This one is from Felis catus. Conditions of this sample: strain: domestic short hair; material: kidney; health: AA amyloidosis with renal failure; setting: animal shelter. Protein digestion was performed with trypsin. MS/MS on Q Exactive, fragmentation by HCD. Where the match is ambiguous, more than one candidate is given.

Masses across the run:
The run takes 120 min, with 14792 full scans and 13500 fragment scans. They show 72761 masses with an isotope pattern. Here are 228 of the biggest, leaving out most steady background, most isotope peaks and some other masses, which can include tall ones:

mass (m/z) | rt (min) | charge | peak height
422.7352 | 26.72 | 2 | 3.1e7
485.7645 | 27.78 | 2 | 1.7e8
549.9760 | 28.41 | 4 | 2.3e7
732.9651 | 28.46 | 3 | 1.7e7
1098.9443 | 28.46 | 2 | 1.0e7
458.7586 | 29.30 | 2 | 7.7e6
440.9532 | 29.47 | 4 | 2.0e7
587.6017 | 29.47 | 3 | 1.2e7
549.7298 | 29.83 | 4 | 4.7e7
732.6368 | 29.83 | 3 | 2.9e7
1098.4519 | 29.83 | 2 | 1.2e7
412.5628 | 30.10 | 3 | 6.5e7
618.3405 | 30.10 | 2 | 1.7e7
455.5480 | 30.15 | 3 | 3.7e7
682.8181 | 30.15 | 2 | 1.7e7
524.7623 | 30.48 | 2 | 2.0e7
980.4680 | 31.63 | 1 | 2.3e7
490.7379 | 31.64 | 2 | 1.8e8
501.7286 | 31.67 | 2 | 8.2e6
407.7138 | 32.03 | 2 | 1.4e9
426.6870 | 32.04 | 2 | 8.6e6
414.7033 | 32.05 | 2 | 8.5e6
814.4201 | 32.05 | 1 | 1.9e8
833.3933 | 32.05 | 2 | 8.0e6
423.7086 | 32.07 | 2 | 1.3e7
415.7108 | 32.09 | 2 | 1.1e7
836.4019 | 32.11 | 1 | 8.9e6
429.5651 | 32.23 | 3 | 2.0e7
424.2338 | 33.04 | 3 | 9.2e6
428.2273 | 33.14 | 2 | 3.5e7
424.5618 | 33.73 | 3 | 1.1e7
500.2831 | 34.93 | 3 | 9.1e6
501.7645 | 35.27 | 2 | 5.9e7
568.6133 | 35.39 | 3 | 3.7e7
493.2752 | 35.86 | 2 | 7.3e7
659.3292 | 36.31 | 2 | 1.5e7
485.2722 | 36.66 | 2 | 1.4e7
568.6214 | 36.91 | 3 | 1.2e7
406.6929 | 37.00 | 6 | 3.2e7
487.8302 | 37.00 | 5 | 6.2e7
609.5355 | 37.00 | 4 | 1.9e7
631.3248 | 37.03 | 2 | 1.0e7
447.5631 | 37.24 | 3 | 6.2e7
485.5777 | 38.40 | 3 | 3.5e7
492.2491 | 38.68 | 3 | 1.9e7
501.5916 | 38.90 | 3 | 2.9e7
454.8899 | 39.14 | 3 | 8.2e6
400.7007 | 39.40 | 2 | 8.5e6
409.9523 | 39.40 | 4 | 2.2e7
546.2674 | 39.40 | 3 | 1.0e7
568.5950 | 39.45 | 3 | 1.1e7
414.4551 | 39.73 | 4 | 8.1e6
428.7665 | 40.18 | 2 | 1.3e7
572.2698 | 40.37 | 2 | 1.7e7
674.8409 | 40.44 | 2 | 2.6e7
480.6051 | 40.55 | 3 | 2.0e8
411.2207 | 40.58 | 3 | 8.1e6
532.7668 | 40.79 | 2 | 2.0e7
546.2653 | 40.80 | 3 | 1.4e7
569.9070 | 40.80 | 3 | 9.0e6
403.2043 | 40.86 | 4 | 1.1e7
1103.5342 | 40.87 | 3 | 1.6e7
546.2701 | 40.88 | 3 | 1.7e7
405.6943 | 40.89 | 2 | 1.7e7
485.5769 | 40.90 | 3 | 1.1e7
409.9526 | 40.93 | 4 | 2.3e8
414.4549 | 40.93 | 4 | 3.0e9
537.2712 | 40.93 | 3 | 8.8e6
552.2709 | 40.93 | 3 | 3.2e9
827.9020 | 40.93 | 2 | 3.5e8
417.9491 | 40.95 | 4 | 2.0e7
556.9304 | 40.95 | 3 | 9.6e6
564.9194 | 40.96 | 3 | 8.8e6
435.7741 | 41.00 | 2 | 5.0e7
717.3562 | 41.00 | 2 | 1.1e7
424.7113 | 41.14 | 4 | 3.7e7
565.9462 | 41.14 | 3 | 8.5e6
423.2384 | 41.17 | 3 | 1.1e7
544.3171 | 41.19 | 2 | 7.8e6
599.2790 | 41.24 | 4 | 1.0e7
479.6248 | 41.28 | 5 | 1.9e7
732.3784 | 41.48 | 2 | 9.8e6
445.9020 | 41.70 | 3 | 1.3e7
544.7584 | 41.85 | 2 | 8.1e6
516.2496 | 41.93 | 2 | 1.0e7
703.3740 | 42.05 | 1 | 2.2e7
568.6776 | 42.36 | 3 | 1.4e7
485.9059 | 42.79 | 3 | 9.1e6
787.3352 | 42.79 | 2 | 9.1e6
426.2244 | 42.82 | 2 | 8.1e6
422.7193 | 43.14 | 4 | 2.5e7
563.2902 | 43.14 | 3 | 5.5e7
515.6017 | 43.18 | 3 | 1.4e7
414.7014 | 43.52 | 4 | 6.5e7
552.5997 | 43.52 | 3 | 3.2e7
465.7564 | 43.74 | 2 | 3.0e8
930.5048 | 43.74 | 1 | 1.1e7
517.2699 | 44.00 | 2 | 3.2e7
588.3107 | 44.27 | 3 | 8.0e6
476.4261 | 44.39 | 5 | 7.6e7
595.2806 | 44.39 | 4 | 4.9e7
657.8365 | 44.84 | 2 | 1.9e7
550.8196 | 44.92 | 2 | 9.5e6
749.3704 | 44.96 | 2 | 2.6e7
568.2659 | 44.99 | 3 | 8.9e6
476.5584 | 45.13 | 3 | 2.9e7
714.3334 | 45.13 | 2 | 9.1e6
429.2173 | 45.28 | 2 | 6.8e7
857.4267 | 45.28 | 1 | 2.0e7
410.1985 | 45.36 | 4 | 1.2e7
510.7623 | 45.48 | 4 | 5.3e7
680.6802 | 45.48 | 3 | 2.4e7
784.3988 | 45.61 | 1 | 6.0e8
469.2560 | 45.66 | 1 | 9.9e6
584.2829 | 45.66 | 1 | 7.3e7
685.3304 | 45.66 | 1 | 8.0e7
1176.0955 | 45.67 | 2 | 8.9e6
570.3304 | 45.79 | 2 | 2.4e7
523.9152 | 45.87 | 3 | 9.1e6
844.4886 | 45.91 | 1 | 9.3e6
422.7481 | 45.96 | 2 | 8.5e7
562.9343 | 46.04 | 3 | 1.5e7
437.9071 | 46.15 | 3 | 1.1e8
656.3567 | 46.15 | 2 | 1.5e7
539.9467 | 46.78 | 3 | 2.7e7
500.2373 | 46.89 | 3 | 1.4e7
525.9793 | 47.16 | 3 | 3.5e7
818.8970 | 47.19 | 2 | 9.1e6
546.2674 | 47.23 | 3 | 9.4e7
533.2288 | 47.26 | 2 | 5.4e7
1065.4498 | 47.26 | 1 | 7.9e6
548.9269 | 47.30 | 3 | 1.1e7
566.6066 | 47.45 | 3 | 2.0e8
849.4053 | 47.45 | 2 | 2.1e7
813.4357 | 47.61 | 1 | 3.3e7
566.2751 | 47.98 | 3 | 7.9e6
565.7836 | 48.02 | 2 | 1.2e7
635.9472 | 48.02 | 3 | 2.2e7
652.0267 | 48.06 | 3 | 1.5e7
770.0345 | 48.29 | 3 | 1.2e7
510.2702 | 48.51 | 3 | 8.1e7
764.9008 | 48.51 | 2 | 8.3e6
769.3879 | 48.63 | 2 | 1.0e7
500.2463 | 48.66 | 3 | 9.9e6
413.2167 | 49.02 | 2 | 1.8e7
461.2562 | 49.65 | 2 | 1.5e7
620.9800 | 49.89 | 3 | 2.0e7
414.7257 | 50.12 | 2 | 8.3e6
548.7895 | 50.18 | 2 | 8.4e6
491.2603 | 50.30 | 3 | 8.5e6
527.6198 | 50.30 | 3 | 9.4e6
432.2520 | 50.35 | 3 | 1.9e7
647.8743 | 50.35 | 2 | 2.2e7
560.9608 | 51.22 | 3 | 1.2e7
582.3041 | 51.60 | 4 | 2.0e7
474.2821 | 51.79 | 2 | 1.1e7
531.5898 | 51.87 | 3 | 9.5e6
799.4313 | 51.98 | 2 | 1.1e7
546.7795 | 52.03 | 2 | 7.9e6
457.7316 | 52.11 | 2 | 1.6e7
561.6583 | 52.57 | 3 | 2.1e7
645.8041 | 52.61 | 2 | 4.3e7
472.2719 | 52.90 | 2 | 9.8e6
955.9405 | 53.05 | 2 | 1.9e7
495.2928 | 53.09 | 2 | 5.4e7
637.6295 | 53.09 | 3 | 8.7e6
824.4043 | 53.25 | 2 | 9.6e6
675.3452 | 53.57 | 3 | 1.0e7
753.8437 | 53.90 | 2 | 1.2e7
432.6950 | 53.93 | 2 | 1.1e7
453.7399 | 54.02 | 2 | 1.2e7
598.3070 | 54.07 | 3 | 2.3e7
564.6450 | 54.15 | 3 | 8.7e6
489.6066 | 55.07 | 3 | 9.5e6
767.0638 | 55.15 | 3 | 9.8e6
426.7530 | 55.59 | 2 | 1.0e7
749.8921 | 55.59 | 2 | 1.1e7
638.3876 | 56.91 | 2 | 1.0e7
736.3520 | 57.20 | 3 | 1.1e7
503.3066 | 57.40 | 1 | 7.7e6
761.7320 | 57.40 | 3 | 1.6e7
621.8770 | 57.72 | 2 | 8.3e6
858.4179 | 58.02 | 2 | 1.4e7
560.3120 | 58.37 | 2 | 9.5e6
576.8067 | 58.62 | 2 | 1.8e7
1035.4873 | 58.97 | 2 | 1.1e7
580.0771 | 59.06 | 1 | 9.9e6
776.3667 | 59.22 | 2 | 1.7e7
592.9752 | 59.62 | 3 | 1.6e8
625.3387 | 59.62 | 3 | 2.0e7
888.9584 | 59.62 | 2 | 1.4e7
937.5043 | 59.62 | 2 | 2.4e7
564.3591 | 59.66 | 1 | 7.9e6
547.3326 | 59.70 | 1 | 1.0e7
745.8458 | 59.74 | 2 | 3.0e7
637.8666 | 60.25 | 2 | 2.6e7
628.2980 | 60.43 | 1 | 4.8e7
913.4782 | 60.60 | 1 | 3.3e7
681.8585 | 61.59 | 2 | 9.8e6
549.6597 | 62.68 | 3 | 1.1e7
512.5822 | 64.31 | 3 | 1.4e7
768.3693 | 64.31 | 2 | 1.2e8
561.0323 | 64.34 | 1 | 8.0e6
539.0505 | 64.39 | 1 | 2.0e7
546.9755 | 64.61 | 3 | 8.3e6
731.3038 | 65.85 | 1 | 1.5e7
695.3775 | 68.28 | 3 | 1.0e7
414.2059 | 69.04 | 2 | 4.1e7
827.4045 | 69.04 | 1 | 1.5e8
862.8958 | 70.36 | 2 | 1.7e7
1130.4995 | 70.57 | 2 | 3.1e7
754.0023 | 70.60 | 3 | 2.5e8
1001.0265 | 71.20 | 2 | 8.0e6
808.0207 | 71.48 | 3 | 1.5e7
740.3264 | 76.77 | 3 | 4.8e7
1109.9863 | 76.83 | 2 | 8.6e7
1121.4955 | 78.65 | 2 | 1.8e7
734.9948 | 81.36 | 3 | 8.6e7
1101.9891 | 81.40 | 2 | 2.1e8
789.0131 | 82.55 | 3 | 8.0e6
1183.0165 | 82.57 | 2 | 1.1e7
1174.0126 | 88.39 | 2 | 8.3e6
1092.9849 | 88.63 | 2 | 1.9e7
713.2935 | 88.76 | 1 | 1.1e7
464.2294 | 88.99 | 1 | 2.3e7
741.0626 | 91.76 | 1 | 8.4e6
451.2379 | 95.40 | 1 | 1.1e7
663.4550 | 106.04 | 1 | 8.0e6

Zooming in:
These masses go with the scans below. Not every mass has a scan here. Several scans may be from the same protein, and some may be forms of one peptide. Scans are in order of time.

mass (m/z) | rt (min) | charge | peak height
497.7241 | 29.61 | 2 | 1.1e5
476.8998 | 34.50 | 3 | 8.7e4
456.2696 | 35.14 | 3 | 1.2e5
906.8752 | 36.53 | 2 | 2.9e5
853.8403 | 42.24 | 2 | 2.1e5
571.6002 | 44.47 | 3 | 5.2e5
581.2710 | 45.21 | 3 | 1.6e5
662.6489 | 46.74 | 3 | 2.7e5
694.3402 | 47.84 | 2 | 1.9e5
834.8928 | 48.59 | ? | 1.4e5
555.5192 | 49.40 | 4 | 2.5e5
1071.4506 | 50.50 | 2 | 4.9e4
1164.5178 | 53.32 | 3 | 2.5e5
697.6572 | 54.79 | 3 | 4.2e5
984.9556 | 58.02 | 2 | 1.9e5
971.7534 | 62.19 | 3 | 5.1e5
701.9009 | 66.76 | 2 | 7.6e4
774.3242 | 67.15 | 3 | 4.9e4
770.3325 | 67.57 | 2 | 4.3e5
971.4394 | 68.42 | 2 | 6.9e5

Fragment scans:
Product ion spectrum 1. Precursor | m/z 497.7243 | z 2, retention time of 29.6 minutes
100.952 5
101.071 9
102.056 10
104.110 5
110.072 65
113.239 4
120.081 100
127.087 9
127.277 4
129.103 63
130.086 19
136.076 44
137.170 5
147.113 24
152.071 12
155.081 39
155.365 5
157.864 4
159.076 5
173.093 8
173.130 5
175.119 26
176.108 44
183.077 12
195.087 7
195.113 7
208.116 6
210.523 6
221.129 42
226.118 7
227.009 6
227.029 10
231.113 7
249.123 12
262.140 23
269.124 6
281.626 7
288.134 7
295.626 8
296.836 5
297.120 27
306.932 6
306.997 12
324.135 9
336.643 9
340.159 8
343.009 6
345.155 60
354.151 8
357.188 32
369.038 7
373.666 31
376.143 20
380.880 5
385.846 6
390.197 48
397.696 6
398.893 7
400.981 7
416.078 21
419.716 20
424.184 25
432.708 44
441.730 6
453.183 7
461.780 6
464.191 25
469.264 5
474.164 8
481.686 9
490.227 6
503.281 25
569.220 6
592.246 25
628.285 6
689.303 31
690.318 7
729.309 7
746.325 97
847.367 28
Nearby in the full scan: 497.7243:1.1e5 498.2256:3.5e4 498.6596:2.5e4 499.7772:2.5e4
Shortlist:
1) FTGPQC[Carbamidomethyl]ER, 0.99
Annotated peaks:
175.119 → y1
464.191 → y3
592.246 → y4
689.303 → y5
345.155 → y5^2
746.325 → y6
373.666 → y6^2
847.367 → y7
424.184 → y7^2
249.123 → b2
336.643 → y5-NH3^2
231.113 → b2-H2O
288.134 → b3-H2O
221.129 → a2
101.071 → immonium Q
102.056 → immonium E
120.081 → immonium F

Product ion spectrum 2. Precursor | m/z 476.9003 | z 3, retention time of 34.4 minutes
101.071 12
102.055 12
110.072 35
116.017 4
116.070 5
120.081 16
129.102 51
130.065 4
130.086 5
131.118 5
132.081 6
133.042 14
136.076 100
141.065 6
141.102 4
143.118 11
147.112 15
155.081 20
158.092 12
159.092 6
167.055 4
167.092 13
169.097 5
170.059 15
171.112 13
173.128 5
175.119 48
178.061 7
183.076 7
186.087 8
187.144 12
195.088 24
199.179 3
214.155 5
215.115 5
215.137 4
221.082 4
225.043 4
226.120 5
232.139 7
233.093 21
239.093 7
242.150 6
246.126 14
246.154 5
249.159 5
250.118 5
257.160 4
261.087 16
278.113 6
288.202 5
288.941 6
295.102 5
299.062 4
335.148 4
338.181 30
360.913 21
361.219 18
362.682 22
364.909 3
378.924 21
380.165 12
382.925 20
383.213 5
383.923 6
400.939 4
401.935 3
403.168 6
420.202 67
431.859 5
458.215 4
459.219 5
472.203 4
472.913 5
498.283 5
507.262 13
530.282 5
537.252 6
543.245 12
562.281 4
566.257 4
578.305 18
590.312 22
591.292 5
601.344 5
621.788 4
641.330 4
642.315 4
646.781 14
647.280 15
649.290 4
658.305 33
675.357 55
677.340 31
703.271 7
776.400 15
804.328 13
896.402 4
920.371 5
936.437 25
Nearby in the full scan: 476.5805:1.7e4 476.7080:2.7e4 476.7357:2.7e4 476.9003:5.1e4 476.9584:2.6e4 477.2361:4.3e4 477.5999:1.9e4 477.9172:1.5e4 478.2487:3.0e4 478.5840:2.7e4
Shortlist:
1) IGQGHC[Carbamidomethyl]VSGIGMGR, 0.99
Annotated peaks:
175.119 → y1
232.139 → y2
420.202 → y4
590.312 → y6
677.340 → y7
776.400 → y8
936.437 → y9
537.252 → y10^2
658.305 → y13^2
171.112 → b2
896.402 → b9
158.092 → y1-NH3
215.115 → y2-NH3
649.290 → y13-H2O^2
338.181 → b4-H2O
143.118 → a2
380.165 → int(GQGH)
101.071 → immonium Q
110.072 → immonium H
133.042 → immonium C(cam)

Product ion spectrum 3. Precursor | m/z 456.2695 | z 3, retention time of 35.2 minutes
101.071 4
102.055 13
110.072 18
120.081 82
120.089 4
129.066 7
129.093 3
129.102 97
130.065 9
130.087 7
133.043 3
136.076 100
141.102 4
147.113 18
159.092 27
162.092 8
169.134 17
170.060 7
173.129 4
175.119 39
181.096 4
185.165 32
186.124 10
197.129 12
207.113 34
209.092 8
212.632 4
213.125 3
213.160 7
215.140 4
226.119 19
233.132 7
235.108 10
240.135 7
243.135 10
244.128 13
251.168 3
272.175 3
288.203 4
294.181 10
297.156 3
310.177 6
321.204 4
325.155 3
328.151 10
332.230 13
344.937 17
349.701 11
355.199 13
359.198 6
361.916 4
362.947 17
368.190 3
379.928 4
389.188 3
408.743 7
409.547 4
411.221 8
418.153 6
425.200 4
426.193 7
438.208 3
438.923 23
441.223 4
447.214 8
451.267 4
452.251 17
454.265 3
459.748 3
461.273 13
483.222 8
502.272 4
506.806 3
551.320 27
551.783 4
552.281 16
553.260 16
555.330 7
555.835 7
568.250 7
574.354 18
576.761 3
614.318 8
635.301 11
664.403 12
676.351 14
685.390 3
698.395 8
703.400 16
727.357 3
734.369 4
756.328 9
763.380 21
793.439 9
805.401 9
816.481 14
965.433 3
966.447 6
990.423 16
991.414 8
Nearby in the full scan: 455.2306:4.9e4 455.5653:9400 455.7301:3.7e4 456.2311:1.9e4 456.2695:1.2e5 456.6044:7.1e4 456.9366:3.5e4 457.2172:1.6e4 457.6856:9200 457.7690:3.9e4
Shortlist:
1) KEPPVLELEGKK, 0.99
Annotated peaks:
147.113 → y1
332.230 → y3
461.273 → y4
574.354 → y5
703.400 → y6
816.481 → y7
408.743 → y7^2
506.806 → y9^2
555.330 → y10^2
355.199 → b3
452.251 → b4
551.320 → b5
664.403 → b6
793.439 → b7
129.102 → y1-H2O
130.087 → y1-NH3
685.390 → y6-H2O
240.135 → b2-H2O
102.055 → immonium E
555.835 → y10^2 isotope

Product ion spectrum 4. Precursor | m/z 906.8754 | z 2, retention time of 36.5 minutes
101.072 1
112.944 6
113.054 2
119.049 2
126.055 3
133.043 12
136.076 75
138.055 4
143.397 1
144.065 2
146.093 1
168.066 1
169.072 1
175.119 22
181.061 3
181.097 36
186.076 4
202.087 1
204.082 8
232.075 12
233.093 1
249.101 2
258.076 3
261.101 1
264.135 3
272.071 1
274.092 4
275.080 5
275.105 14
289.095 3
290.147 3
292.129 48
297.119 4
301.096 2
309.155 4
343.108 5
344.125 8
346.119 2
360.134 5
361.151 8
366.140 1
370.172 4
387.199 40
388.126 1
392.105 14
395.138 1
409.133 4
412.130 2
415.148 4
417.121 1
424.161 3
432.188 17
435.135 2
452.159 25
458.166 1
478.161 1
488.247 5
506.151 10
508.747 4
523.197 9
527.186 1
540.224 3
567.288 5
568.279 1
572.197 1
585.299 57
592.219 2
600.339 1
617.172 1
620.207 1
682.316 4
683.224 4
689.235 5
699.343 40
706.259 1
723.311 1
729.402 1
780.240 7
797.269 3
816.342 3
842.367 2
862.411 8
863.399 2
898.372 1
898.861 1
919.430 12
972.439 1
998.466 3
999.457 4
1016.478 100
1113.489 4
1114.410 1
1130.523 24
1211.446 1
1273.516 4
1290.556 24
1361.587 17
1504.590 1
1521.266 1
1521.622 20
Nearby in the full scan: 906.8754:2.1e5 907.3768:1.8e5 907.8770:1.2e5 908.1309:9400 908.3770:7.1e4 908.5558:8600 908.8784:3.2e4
Shortlist:
1) YQC[Carbamidomethyl]AC[Carbamidomethyl]NPGYNPTPDR, 0.99
Annotated peaks:
175.119 → y1
290.147 → y2
387.199 → y3
488.247 → y4
585.299 → y5
699.343 → y6
862.411 → y7
919.430 → y8
1016.478 → y9
508.747 → y9^2
1130.523 → y10
1290.556 → y11
1361.587 → y12
1521.622 → y13
292.129 → b2
452.159 → b3
523.197 → b4
683.224 → b5
797.269 → b6
1114.410 → b9
370.172 → y3-NH3
567.288 → y5-H2O
568.279 → y5-NH3
682.316 → y6-NH3
998.466 → y9-H2O
999.457 → y9-NH3
1113.489 → y10-NH3
1273.516 → y11-NH3
1504.590 → y13-NH3
816.342 → y14-H2O^2
275.105 → b2-NH3
435.135 → b3-NH3
780.240 → b6-NH3
264.135 → a2
424.161 → a3
204.082 → int(C[Carbamidomethyl]A-CO)
232.075 → int(C[Carbamidomethyl]A)
261.101 → int(QC[Carbamidomethyl]-CO)
275.080 → int(C[Carbamidomethyl]N)
289.095 → int(QC[Carbamidomethyl])
346.119 → int(AC[Carbamidomethyl]N)
360.134 → int(QC[Carbamidomethyl]A)
392.105 → int(C[Carbamidomethyl]AC[Carbamidomethyl])
432.188 → int(NPGY)
506.151 → int(C[Carbamidomethyl]AC[Carbamidomethyl]N)
101.072 → immonium Q
133.043 → immonium C(cam)
136.076 → immonium Y

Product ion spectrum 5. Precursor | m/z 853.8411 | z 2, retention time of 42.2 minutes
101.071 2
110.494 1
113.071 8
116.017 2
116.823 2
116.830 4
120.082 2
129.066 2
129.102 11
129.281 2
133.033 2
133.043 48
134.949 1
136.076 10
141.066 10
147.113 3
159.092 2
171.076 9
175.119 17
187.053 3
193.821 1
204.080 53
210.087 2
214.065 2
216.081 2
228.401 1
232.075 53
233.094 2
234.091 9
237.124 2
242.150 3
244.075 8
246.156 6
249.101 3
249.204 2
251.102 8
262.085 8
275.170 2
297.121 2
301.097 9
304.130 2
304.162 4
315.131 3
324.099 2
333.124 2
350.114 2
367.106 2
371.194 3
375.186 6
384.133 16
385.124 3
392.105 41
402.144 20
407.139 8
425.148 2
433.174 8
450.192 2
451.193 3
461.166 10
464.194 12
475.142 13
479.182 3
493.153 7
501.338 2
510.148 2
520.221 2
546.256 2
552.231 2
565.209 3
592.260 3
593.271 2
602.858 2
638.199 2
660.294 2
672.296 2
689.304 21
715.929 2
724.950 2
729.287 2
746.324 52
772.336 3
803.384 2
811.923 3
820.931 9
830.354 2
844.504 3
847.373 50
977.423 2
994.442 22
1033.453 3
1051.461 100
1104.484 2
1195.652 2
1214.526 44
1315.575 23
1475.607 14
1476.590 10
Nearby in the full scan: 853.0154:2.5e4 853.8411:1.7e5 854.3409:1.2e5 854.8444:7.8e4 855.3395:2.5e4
Relative to scan 1, this peptide measures about 712.23 Da heavier. Shared peaks include scan 1's y1, y3, y5, y6 and y7.
Shortlist:
1) C[Carbamidomethyl]AC[Carbamidomethyl]TYGFTGPQC[Carbamidomethyl]ER, 0.99
Annotated peaks:
175.119 → y1
304.162 → y2
464.194 → y3
689.304 → y5
746.324 → y6
847.373 → y7
994.442 → y8
1051.461 → y9
1214.526 → y10
1315.575 → y11
1475.607 → y12
232.075 → b2
392.105 → b3
493.153 → b4
830.354 → y7-NH3
977.423 → y8-NH3
1033.453 → y9-H2O
214.065 → b2-H2O
475.142 → b4-H2O
133.043 → a1
204.080 → a2
234.091 → int(C[Carbamidomethyl]T-CO)
244.075 → int(C[Carbamidomethyl]T-H2O)
262.085 → int(C[Carbamidomethyl]T)
333.124 → int(AC[Carbamidomethyl]T)
407.139 → int(C[Carbamidomethyl]TY-H2O)
425.148 → int(C[Carbamidomethyl]TY)
101.071 → immonium Q
120.082 → immonium F
136.076 → immonium Y

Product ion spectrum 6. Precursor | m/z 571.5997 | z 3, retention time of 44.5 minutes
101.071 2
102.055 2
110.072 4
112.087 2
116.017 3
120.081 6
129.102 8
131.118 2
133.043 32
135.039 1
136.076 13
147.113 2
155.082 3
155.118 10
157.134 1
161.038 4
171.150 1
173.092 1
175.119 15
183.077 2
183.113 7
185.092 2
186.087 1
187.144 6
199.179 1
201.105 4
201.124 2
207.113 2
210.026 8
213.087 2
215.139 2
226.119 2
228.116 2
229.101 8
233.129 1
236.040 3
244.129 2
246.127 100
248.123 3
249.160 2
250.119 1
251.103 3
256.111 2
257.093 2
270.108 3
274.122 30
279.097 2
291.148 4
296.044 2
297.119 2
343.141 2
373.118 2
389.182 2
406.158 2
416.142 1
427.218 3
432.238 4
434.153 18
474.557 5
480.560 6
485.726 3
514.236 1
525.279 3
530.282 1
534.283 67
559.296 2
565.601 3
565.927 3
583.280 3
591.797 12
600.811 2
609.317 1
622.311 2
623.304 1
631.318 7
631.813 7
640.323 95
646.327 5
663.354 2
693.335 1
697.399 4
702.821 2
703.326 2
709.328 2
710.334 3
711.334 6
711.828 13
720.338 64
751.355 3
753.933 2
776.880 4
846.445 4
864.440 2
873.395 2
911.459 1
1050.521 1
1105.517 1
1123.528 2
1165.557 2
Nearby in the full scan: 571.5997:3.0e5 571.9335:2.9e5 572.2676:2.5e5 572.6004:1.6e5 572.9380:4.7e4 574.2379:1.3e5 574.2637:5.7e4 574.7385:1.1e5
Shortlist:
1) C[Carbamidomethyl]LC[Carbamidomethyl]PDGFSLSSTGRR, 0.99
Annotated peaks:
175.119 → y1
663.354 → y6
432.238 → y8^2
534.283 → y10^2
591.797 → y11^2
640.323 → y12^2
427.218 → y12^3
720.338 → y13^2
480.560 → y13^3
776.880 → y14^2
274.122 → b2
434.153 → b3
559.296 → y5-NH3
646.327 → y6-NH3
846.445 → y8-NH3
525.279 → y10-H2O^2
1165.557 → y11-NH3
583.280 → y11-NH3^2
631.318 → y12-H2O^2
631.813 → y12-NH3^2
711.334 → y13-H2O^2
711.828 → y13-NH3^2
256.111 → b2-H2O
416.142 → b3-H2O
133.043 → a1
246.127 → a2
406.158 → a3
565.601 → precursor-H2O^3
565.927 → precursor-NH3^3
183.113 → int(SL-H2O)
185.092 → int(PD-CO)
201.124 → int(SL)
213.087 → int(PD)
270.108 → int(PDG)
373.118 → int(C[Carbamidomethyl]PD)
112.087 → immonium R-NH3
120.081 → immonium F

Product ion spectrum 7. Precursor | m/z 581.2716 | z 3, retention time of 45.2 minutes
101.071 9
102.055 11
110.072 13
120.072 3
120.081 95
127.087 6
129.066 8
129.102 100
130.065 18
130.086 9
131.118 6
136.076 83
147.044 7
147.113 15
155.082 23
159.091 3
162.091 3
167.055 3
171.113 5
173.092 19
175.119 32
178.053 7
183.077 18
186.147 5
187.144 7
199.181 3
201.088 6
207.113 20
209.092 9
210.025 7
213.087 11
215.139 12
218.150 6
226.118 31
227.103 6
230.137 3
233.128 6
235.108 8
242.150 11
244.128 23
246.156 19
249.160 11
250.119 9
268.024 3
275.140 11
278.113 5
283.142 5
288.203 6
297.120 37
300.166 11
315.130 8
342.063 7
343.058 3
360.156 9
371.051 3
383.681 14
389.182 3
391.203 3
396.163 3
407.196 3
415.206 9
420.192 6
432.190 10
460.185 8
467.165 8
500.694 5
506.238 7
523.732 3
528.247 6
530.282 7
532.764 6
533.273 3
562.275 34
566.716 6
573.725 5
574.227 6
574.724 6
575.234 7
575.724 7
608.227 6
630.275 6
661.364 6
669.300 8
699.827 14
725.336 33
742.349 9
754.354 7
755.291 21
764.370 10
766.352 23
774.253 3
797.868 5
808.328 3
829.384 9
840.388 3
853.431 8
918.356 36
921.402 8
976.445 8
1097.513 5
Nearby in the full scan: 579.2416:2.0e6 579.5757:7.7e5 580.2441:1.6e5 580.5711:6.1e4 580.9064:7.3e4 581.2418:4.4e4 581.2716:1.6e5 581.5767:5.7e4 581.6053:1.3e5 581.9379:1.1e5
Shortlist:
1) FSFRPEPDPYC[Carbamidomethyl]QAK, 0.99
Annotated peaks:
147.113 → y1
218.150 → y2
506.238 → y4
669.300 → y5
766.352 → y6
383.681 → y6^2
754.354 → y12^2
797.868 → y13^2
235.108 → b2
764.370 → b6
976.445 → b8
129.102 → y1-H2O
130.086 → y1-NH3
432.190 → y7-H2O^2
528.247 → b9-H2O^2
207.113 → a2
101.071 → immonium Q
102.055 → immonium E
120.081 → immonium F
136.076 → immonium Y

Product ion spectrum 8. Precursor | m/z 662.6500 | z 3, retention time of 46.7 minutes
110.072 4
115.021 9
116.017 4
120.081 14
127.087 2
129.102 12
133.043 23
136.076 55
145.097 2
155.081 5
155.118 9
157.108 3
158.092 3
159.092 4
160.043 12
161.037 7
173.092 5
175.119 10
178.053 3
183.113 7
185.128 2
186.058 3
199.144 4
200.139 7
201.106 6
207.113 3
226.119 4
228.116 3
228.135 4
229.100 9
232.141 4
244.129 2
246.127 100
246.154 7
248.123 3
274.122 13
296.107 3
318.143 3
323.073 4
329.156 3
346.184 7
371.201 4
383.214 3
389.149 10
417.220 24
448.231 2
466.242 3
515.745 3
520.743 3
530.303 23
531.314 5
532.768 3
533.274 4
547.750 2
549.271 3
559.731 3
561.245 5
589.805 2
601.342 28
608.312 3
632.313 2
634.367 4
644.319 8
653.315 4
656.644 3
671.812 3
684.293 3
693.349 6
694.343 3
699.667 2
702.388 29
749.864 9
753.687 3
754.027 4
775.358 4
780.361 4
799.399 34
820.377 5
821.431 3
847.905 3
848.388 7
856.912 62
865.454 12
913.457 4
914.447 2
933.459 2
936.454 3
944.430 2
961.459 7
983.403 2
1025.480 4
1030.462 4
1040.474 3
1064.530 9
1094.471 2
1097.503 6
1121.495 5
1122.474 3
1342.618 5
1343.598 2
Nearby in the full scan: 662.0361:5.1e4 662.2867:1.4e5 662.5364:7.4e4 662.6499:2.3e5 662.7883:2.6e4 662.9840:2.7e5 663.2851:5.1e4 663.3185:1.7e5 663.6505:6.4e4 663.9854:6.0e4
Shortlist:
1) C[Carbamidomethyl]IDVRPGYC[Carbamidomethyl]YTALANGR, 0.99
Annotated peaks:
175.119 → y1
232.141 → y2
346.184 → y3
417.220 → y4
530.303 → y5
601.342 → y6
702.388 → y7
865.454 → y8
1025.480 → y9
1342.618 → y12
671.812 → y12^2
749.864 → y13^2
799.399 → y14^2
856.912 → y15^2
913.457 → y16^2
274.122 → b2
389.149 → b3
644.319 → b5
961.459 → b8
1121.495 → b9
561.245 → b9^2
157.108 → y1-H2O
158.092 → y1-NH3
329.156 → y3-NH3
847.905 → y15-H2O^2
944.430 → b8-NH3
684.293 → b11-H2O^2
133.043 → a1
246.127 → a2
933.459 → a8
656.644 → precursor-H2O^3
127.087 → int(PG-CO)
145.097 → int(TA-CO)
155.081 → int(PG)
173.092 → int(TA)
185.128 → int(AL)
318.143 → int(PGY)
371.201 → int(DVR)
136.076 → immonium Y

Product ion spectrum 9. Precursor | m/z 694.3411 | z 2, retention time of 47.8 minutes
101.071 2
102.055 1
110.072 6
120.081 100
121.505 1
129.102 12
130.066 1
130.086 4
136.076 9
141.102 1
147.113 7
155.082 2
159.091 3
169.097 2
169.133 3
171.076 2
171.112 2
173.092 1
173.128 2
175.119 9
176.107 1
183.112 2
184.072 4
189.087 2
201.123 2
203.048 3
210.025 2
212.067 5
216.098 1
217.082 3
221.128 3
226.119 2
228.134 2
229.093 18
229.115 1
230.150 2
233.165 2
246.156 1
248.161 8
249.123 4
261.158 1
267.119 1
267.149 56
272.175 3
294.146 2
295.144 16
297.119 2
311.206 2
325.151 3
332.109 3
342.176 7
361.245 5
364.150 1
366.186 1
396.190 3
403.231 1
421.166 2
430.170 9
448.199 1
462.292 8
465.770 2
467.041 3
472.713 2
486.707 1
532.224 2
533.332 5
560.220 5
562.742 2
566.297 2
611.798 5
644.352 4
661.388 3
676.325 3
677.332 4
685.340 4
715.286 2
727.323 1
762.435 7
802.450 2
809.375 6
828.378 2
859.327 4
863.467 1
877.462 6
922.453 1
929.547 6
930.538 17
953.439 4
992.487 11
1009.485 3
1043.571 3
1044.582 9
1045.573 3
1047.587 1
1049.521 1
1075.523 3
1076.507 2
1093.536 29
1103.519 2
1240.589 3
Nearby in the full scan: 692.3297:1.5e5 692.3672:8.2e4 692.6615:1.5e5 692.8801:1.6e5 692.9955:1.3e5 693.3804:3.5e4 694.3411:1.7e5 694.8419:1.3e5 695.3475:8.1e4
Shortlist:
1) FFTDDTQATLTK, 0.99
Annotated peaks:
147.113 → y1
248.161 → y2
361.245 → y3
462.292 → y4
533.332 → y5
661.388 → y6
762.435 → y7
877.462 → y8
992.487 → y9
1093.536 → y10
295.144 → b2
396.190 → b3
129.102 → y1-H2O
130.086 → y1-NH3
230.150 → y2-H2O
1075.523 → y10-H2O
1076.507 → y10-NH3
611.798 → y11-H2O^2
267.149 → a2
685.340 → precursor-H2O^2
155.082 → int(AT-H2O)
173.092 → int(AT)
189.087 → int(TD-CO)
217.082 → int(TD)
221.128 → int(FT-CO)
249.123 → int(FT)
332.109 → int(TDD)
364.150 → int(FTD)
101.071 → immonium Q
120.081 → immonium F

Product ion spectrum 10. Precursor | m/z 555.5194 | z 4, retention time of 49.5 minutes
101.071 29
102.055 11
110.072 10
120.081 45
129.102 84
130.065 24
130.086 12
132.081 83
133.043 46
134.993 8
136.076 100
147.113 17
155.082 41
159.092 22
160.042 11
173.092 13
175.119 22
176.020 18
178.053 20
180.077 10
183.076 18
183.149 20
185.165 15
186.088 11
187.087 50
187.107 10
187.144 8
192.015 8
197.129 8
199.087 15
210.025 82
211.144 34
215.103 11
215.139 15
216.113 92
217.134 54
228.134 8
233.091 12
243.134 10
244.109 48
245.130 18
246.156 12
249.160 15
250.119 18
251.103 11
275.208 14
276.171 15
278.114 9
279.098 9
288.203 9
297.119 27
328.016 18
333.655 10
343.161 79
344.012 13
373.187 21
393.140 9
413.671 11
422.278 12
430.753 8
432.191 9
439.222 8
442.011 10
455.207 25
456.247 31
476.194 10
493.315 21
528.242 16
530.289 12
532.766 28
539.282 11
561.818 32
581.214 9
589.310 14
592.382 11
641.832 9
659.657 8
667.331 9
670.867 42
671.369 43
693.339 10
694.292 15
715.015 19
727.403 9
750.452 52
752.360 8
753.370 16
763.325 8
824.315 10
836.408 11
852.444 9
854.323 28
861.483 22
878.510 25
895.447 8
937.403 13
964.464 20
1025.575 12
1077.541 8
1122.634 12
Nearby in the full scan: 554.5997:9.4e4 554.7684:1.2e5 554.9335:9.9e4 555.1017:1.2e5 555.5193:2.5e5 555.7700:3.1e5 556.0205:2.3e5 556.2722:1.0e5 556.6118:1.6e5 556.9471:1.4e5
Shortlist:
1) GWGPHC[Carbamidomethyl]EIC[Carbamidomethyl]PFQGTVAFKK, 0.99
Annotated peaks:
147.113 → y1
275.208 → y2
422.278 → y3
493.315 → y4
592.382 → y5
750.452 → y7
878.510 → y8
1025.575 → y9
1122.634 → y10
561.818 → y10^2
641.832 → y11^2
244.109 → b2
824.315 → b7
937.403 → b8
129.102 → y1-H2O
130.086 → y1-NH3
861.483 → y8-NH3
430.753 → y8-H2O^2
216.113 → a2
373.187 → int(PFQ)
101.071 → immonium Q
102.055 → immonium E
110.072 → immonium H
120.081 → immonium F
133.043 → immonium C(cam)
159.092 → immonium W

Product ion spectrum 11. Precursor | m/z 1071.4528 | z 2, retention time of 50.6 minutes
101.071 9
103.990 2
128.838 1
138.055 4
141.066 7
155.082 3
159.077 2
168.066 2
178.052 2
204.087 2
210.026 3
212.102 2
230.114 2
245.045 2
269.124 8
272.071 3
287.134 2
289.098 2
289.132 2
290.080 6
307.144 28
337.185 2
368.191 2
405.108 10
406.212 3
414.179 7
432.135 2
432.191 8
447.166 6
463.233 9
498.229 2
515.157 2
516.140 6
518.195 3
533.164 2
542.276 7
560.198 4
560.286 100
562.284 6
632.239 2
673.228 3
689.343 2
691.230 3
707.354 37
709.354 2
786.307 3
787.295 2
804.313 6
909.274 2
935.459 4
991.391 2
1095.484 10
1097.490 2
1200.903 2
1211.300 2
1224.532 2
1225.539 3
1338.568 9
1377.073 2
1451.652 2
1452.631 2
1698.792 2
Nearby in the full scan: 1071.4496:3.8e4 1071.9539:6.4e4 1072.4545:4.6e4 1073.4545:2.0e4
Shortlist:
1) GTQC[Carbamidomethyl]EDINEC[Carbamidomethyl]EVFPGVC[Carbamidomethyl]K, 0.99
Annotated peaks:
307.144 → y2
406.212 → y3
463.233 → y4
560.286 → y5
707.354 → y6
935.459 → y8
1095.484 → y9
1224.532 → y10
1338.568 → y11
1451.652 → y12
159.077 → b2
287.134 → b3
447.166 → b4
691.230 → b6
804.313 → b7
289.132 → y2-H2O
141.066 → b2-H2O
269.124 → b3-H2O
673.228 → b6-H2O
786.307 → b7-H2O
787.295 → b7-NH3
155.082 → int(PG)
212.102 → int(TQ-H2O)
230.114 → int(TQ)
272.071 → int(C[Carbamidomethyl]E-H2O)
289.098 → int(QC[Carbamidomethyl])
290.080 → int(C[Carbamidomethyl]E)
405.108 → int(C[Carbamidomethyl]ED)
414.179 → int(PGVC[Carbamidomethyl])
533.164 → int(QC[Carbamidomethyl]ED)
101.071 → immonium Q
1225.539 → y10 isotope

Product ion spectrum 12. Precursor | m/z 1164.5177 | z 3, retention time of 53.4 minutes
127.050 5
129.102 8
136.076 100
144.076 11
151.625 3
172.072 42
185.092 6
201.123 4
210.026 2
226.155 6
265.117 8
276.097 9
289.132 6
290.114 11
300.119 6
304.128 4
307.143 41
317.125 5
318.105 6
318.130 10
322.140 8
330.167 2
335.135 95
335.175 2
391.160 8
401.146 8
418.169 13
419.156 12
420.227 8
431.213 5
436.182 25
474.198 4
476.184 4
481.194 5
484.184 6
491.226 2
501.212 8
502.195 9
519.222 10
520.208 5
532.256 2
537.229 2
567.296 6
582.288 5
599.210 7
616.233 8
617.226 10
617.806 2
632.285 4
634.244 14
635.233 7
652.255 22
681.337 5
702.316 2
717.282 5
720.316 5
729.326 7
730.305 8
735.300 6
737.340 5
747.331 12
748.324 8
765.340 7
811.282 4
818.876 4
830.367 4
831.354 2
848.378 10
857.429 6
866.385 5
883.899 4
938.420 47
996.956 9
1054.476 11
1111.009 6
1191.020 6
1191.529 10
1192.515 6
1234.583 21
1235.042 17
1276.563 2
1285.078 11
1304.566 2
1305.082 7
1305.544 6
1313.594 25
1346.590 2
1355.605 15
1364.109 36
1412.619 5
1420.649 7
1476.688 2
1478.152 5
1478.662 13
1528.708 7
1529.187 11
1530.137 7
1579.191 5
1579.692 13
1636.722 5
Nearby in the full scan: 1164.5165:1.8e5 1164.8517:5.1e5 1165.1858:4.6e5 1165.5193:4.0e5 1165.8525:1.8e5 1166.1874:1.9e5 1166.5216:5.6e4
Shortlist:
1) NGYTTDITGTSC[Carbamidomethyl]IDLNEC[Carbamidomethyl]NQAPKPC[Carbamidomethyl]NFIC[Carbamidomethyl]K, 0.99
Annotated peaks:
307.143 → y2
420.227 → y3
567.296 → y4
681.337 → y5
938.420 → y7
582.288 → y9^2
617.806 → y10^2
1476.688 → y12
1636.722 → y13
818.876 → y13^2
996.956 → y16^2
1054.476 → y17^2
1111.009 → y18^2
1191.020 → y19^2
1285.078 → y21^2
1313.594 → y22^2
1364.109 → y23^2
1420.649 → y24^2
1478.152 → y25^2
1579.191 → y27^2
172.072 → b2
335.135 → b3
436.182 → b4
537.229 → b5
652.255 → b6
765.340 → b7
866.385 → b8
129.102 → y1-H2O
289.132 → y2-H2O
290.114 → y2-NH3
1276.563 → y21-NH3^2
1304.566 → y22-H2O^2
1305.082 → y22-NH3^2
1355.605 → y23-NH3^2
317.125 → b3-H2O
318.105 → b3-NH3
418.169 → b4-H2O
419.156 → b4-NH3
519.222 → b5-H2O
520.208 → b5-NH3
634.244 → b6-H2O
635.233 → b6-NH3
747.331 → b7-H2O
748.324 → b7-NH3
848.378 → b8-H2O
144.076 → a2
737.340 → a7
226.155 → int(PK)
265.117 → int(YT)
300.119 → int(TTD-H2O)
304.128 → int(GYT-H2O)
318.130 → int(TTD)
322.140 → int(GYT)
330.167 → int(TDI)
431.213 → int(TTDI)
476.184 → int(SC[Carbamidomethyl]ID)
481.194 → int(YTTD)
632.285 → int(PC[Carbamidomethyl]NFI)
136.076 → immonium Y
1191.529 → y19^2 isotope
1478.662 → y25^2 isotope
1579.692 → y27^2 isotope

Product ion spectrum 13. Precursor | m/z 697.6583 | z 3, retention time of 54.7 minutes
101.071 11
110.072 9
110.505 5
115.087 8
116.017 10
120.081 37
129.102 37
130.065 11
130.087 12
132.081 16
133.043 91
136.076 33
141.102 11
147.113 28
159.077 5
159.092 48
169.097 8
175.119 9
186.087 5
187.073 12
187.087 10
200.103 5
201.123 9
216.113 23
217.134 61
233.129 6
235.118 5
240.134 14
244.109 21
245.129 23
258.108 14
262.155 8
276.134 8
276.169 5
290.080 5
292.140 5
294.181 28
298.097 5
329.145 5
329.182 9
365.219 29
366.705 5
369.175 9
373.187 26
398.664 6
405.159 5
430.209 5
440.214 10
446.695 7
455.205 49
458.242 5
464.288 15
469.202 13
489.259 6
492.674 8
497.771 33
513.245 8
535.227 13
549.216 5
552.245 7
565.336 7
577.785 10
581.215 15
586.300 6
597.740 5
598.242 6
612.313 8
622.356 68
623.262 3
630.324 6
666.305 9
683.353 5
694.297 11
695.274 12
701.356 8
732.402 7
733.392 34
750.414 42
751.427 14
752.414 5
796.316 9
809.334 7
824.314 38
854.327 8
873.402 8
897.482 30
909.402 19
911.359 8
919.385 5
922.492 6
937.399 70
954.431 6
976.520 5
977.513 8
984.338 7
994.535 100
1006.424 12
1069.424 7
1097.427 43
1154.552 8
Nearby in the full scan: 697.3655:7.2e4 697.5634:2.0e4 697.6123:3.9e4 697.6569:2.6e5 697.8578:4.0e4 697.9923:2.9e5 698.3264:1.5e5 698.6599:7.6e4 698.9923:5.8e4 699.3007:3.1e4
Relative to scan 10, the neutral mass is about 128.10 Da lighter. Shared peaks include scan 10's b2, b7, b8 and y1. Shifted by that mass: that scan's y3 to 294.181 (y2 here), y4 to 365.219 (y3 here), y5 to 464.288 (y4 here), y7 to 622.356 (y6 here), y8 to 750.414 (y7 here).
Shortlist:
1) GWGPHC[Carbamidomethyl]EIC[Carbamidomethyl]PFQGTVAFK, 0.99
Annotated peaks:
147.113 → y1
294.181 → y2
365.219 → y3
464.288 → y4
565.336 → y5
622.356 → y6
750.414 → y7
897.482 → y8
994.535 → y9
497.771 → y9^2
577.785 → y10^2
244.109 → b2
695.274 → b6
824.314 → b7
937.399 → b8
469.202 → b8^2
1097.427 → b9
549.216 → b9^2
597.740 → b10^2
129.102 → y1-H2O
130.087 → y1-NH3
276.169 → y2-H2O
732.402 → y7-H2O
733.392 → y7-NH3
366.705 → y7-H2O^2
976.520 → y9-H2O
977.513 → y9-NH3
489.259 → y9-NH3^2
919.385 → b8-H2O
216.113 → a2
796.316 → a7
909.402 → a8
159.077 → int(GT)
186.087 → int(QG)
201.123 → int(TV)
217.134 → int(PF-CO)
235.118 → int(PH)
245.129 → int(PF)
276.134 → int(FQ)
290.080 → int(C[Carbamidomethyl]E)
292.140 → int(GPH)
298.097 → int(HC[Carbamidomethyl])
329.182 → int(GTVA)
373.187 → int(PFQ)
405.159 → int(C[Carbamidomethyl]PF)
430.209 → int(PFQG)
630.324 → int(PFQGTV)
101.071 → immonium Q
110.072 → immonium H
120.081 → immonium F
133.043 → immonium C(cam)
159.092 → immonium W
598.242 → b10^2 isotope

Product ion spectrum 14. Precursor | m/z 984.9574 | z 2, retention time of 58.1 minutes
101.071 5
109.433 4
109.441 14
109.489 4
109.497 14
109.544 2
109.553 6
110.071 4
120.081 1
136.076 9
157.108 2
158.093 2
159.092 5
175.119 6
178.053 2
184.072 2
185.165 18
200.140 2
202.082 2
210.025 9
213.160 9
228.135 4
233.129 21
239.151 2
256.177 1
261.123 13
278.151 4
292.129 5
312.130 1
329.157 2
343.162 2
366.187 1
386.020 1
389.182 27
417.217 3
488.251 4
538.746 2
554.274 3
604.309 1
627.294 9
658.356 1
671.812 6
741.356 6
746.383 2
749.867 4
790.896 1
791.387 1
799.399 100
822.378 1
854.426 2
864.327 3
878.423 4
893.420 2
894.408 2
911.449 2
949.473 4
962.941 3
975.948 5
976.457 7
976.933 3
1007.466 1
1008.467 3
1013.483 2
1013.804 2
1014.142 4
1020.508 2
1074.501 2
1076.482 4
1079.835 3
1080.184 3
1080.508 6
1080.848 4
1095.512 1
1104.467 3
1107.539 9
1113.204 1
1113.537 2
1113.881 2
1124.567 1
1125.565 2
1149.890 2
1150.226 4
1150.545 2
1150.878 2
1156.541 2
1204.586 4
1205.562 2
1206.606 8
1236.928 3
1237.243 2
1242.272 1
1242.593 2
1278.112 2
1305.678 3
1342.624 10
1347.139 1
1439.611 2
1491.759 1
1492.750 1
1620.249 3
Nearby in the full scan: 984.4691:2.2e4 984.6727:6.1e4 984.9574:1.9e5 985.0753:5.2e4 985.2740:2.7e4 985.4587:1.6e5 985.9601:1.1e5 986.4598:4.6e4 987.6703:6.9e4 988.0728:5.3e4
Shortlist:
1) C[Pyro-carbamidomethyl]IDVRPGYC[Carbamidomethyl]YTALANGR, 0.40
2) something unlisted, 0.60
Annotated peaks:
175.119 → y1
417.217 → y4
1342.624 → y12
671.812 → y12^2
749.867 → y13^2
799.399 → y14^2
627.294 → b5
1104.467 → b9
1439.611 → b12
157.108 → y1-H2O
158.093 → y1-NH3
329.157 → y3-NH3
1007.466 → y9-H2O
1008.467 → y9-NH3
741.356 → y13-NH3^2
790.896 → y14-NH3^2
975.948 → precursor-H2O^2
976.457 → precursor-NH3^2
136.076 → immonium Y

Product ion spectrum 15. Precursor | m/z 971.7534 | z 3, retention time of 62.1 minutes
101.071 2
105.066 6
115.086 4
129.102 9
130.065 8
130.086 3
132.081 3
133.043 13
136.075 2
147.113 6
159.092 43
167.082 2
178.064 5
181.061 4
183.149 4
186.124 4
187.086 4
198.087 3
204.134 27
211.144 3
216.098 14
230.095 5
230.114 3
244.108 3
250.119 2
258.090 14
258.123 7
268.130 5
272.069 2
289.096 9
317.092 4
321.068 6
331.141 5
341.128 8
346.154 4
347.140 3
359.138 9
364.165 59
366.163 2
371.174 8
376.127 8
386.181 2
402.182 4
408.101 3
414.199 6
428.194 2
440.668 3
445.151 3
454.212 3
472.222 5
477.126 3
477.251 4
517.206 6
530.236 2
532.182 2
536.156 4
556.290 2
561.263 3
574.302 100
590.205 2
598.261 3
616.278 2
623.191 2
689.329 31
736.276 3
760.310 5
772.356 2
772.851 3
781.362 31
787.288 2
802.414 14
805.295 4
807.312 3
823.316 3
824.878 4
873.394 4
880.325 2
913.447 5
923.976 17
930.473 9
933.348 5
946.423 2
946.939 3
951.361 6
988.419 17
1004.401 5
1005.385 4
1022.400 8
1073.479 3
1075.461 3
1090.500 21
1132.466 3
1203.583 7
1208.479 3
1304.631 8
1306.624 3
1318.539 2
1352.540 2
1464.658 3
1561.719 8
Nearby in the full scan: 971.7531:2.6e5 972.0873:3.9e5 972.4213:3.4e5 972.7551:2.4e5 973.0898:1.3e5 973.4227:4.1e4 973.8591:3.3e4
Shortlist:
1) SQC[Carbamidomethyl]C[Carbamidomethyl]SSLGAAWGSPC[Carbamidomethyl]TLC[Carbamidomethyl]QLDPIC[Carbamidomethyl]GK, 0.99
Annotated peaks:
147.113 → y1
204.134 → y2
364.165 → y3
477.251 → y4
574.302 → y5
689.329 → y6
802.414 → y7
930.473 → y8
1090.500 → y9
1203.583 → y10
1304.631 → y11
1464.658 → y12
1561.719 → y13
781.362 → y13^2
824.878 → y14^2
946.423 → y16^2
216.098 → b2
376.127 → b3
536.156 → b4
623.191 → b5
823.316 → b7
880.325 → b8
951.361 → b9
1022.400 → b10
1208.479 → b11
1352.540 → b13
129.102 → y1-H2O
130.086 → y1-NH3
186.124 → y2-H2O
346.154 → y3-H2O
347.140 → y3-NH3
913.447 → y8-NH3
1073.479 → y9-NH3
772.356 → y13-H2O^2
772.851 → y13-NH3^2
198.087 → b2-H2O
805.295 → b7-H2O
933.348 → b9-H2O
1004.401 → b10-H2O
1005.385 → b10-NH3
183.149 → int(PI-CO)
211.144 → int(PI)
230.095 → int(PC[Carbamidomethyl]-CO)
244.108 → int(WG)
258.090 → int(PC[Carbamidomethyl])
258.123 → int(AW)
289.096 → int(QC[Carbamidomethyl])
321.068 → int(C[Carbamidomethyl]C[Carbamidomethyl])
331.141 → int(WGS)
341.128 → int(PC[Carbamidomethyl]T-H2O)
359.138 → int(PC[Carbamidomethyl]T)
371.174 → int(PIC[Carbamidomethyl])
386.181 → int(GAAW)
402.182 → int(LC[Carbamidomethyl]Q)
408.101 → int(C[Carbamidomethyl]C[Carbamidomethyl]S)
428.194 → int(WGSP)
472.222 → int(PC[Carbamidomethyl]TL)
517.206 → int(C[Carbamidomethyl]QLD)
760.310 → int(PC[Carbamidomethyl]TLC[Carbamidomethyl]Q)
101.071 → immonium Q
133.043 → immonium C(cam)
159.092 → immonium W

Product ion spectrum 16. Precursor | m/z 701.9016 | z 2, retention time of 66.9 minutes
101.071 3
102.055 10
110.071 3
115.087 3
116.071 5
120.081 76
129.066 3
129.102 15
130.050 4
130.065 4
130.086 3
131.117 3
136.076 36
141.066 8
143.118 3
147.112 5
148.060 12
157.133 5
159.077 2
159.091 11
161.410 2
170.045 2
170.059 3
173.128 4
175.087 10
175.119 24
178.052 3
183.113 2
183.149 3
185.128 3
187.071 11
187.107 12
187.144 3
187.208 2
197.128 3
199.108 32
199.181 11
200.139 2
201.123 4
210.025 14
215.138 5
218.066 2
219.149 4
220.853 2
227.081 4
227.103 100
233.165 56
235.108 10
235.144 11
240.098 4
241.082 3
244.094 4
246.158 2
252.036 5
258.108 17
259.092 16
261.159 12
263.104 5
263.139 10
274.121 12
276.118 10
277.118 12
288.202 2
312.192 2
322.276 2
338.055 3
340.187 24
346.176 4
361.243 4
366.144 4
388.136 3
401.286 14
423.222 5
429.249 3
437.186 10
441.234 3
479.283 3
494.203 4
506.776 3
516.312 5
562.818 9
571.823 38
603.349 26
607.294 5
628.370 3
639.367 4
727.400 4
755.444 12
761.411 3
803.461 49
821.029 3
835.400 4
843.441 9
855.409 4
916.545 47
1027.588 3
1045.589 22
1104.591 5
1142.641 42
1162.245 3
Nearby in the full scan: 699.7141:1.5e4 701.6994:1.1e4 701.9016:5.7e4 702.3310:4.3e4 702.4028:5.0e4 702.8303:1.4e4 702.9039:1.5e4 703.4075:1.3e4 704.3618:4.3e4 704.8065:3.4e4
Shortlist:
1) FIPEITVSDILR, 0.99
Annotated peaks:
175.119 → y1
288.202 → y2
401.286 → y3
516.312 → y4
603.349 → y5
803.461 → y7
916.545 → y8
1045.589 → y9
1142.641 → y10
571.823 → y10^2
628.370 → y11^2
261.159 → b2
562.818 → y10-H2O^2
233.165 → a2
173.128 → int(TV-CO)
183.113 → int(TV-H2O)
187.107 → int(VS)
187.144 → int(IT-CO)
197.128 → int(IT-H2O)
199.108 → int(PE-CO)
201.123 → int(TV)
215.138 → int(IT)
227.103 → int(PE)
340.187 → int(IPE)
441.234 → int(PEIT)
102.055 → immonium E
120.081 → immonium F

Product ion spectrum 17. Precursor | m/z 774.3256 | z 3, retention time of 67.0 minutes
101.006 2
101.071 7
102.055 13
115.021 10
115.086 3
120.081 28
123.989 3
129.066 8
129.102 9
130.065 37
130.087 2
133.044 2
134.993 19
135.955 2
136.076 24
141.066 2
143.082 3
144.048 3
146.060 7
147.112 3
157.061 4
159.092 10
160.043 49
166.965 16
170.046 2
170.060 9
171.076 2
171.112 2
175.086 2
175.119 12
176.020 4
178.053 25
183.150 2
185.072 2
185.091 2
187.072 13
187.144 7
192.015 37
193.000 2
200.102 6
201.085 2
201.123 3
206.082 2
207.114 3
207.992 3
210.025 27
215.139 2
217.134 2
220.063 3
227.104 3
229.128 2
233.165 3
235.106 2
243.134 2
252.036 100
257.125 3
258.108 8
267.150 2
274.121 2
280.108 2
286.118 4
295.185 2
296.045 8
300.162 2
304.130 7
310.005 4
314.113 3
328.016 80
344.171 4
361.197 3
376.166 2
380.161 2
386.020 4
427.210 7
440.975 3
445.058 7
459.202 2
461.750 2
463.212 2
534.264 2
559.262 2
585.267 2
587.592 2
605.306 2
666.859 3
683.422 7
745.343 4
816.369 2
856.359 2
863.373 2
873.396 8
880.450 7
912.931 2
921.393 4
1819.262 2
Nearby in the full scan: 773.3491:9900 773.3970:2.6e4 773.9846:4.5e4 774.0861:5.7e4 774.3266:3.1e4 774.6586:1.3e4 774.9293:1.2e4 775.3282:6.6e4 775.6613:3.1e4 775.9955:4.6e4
Shortlist: unknown

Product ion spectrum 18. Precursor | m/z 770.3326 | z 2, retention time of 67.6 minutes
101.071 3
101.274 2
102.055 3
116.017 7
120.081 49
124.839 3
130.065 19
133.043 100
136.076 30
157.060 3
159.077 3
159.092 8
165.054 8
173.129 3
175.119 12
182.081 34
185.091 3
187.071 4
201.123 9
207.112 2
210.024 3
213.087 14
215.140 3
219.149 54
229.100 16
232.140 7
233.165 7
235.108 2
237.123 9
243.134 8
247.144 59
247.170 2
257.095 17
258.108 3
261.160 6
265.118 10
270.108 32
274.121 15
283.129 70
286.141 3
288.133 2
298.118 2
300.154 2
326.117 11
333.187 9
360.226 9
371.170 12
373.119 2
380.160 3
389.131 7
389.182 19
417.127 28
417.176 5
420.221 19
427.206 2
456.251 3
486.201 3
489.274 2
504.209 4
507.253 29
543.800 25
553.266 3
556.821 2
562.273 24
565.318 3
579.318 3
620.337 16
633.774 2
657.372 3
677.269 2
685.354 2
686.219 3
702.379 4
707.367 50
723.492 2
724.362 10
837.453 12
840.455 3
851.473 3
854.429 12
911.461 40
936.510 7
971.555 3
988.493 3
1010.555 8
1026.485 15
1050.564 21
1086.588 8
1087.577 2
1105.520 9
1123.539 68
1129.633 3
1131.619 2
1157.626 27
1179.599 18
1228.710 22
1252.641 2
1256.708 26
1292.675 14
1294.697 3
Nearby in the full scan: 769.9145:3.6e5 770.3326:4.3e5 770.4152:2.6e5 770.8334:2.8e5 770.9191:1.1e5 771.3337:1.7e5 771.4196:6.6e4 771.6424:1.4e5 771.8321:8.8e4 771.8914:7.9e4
Shortlist:
1) C[Pyro-carbamidomethyl]LC[Carbamidomethyl]PDGFSLSSTGR, 0.75
2) something unlisted, 0.25
Annotated peaks:
175.119 → y1
232.140 → y2
333.187 → y3
420.221 → y4
507.253 → y5
620.337 → y6
707.367 → y7
854.429 → y8
911.461 → y9
1026.485 → y10
1123.539 → y11
562.273 → y11^2
257.095 → b2
417.127 → b3
686.219 → b6
1105.520 → y11-H2O
553.266 → y11-H2O^2
633.774 → y12-NH3^2
116.017 → a1
229.100 → a2
389.131 → a3
270.108 → int(PDG)
373.119 → int(C[Carbamidomethyl]PD)
417.176 → int(PDGF)
486.201 → int(LC[Carbamidomethyl]PD)
504.209 → int(PDGFS)
120.081 → immonium F
133.043 → immonium C(cam)

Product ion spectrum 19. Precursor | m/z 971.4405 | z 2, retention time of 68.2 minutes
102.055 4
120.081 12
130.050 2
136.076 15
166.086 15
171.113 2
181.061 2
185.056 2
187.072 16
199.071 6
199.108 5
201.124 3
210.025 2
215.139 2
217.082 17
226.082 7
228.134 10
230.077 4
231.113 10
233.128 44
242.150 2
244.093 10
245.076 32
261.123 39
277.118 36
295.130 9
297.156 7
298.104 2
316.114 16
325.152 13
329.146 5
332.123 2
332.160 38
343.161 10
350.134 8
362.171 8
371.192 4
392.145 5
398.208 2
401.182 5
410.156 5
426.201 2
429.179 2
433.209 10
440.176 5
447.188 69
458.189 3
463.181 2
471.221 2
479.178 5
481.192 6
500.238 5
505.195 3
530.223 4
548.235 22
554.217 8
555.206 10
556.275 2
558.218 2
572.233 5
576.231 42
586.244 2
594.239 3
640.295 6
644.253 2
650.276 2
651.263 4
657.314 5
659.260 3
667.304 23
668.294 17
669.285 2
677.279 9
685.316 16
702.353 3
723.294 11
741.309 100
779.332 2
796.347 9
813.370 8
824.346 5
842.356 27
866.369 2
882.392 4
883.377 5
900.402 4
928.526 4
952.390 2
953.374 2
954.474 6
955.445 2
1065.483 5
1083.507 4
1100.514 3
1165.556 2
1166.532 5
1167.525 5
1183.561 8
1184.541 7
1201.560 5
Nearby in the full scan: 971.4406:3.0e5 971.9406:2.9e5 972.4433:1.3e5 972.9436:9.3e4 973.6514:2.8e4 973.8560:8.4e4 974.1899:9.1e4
Shortlist: unknown

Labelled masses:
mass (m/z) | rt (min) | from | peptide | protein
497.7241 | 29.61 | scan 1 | FTGPQC[Carbamidomethyl]ER | FBN1
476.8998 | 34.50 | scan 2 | IGQGHC[Carbamidomethyl]VSGIGMGR | FBN1
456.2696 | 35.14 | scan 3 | KEPPVLELEGKK | CAP1
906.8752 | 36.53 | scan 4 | YQC[Carbamidomethyl]AC[Carbamidomethyl]NPGYNPTPDR | FBN1
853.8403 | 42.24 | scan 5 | C[Carbamidomethyl]AC[Carbamidomethyl]TYGFTGPQC[Carbamidomethyl]ER | FBN1
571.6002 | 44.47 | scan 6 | C[Carbamidomethyl]LC[Carbamidomethyl]PDGFSLSSTGRR | FBN1
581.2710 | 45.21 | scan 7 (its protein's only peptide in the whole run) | FSFRPEPDPYC[Carbamidomethyl]QAK | GGH (rests on one peptide)
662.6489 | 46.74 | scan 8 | C[Carbamidomethyl]IDVRPGYC[Carbamidomethyl]YTALANGR | FBN1
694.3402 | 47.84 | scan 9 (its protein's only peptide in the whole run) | FFTDDTQATLTK | UFL1 (rests on one peptide)
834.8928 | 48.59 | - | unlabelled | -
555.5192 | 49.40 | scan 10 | GWGPHC[Carbamidomethyl]EIC[Carbamidomethyl]PFQGTVAFKK | FBN1
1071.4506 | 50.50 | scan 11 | GTQC[Carbamidomethyl]EDINEC[Carbamidomethyl]EVFPGVC[Carbamidomethyl]K | FBN1
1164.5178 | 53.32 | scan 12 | NGYTTDITGTSC[Carbamidomethyl]IDLNEC[Carbamidomethyl]NQAPKPC[Carbamidomethyl]NFIC[Carbamidomethyl]K | FBN1
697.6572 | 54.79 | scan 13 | GWGPHC[Carbamidomethyl]EIC[Carbamidomethyl]PFQGTVAFK | FBN1
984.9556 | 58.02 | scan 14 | C[Pyro-carbamidomethyl]IDVRPGYC[Carbamidomethyl]YTALANGR (only a guess) | FBN1, if the peptide is right
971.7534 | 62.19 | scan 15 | SQC[Carbamidomethyl]C[Carbamidomethyl]SSLGAAWGSPC[Carbamidomethyl]TLC[Carbamidomethyl]QLDPIC[Carbamidomethyl]GK | FBN1
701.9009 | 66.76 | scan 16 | FIPEITVSDILR | L2HGDH
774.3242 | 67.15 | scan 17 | unlabelled | -
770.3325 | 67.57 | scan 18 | C[Pyro-carbamidomethyl]LC[Carbamidomethyl]PDGFSLSSTGR (uncertain) | FBN1, if the peptide is right
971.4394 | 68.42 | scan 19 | unlabelled | -

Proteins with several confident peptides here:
- Scans 1, 2, 4, 5, 6, 8, 10, 11, 12, 13 and 15: 11 peptides of Fibrillin 1 (FBN1, A0ABI7XLN5). These scans cover residues 166-179, 328-344, 873-898, 905-922, 1178-1192, 2038-2052, 2370-2388, 2431-2460 and 2681-2694 of its 2871 residues. Scans 14 and 18 may belong here too.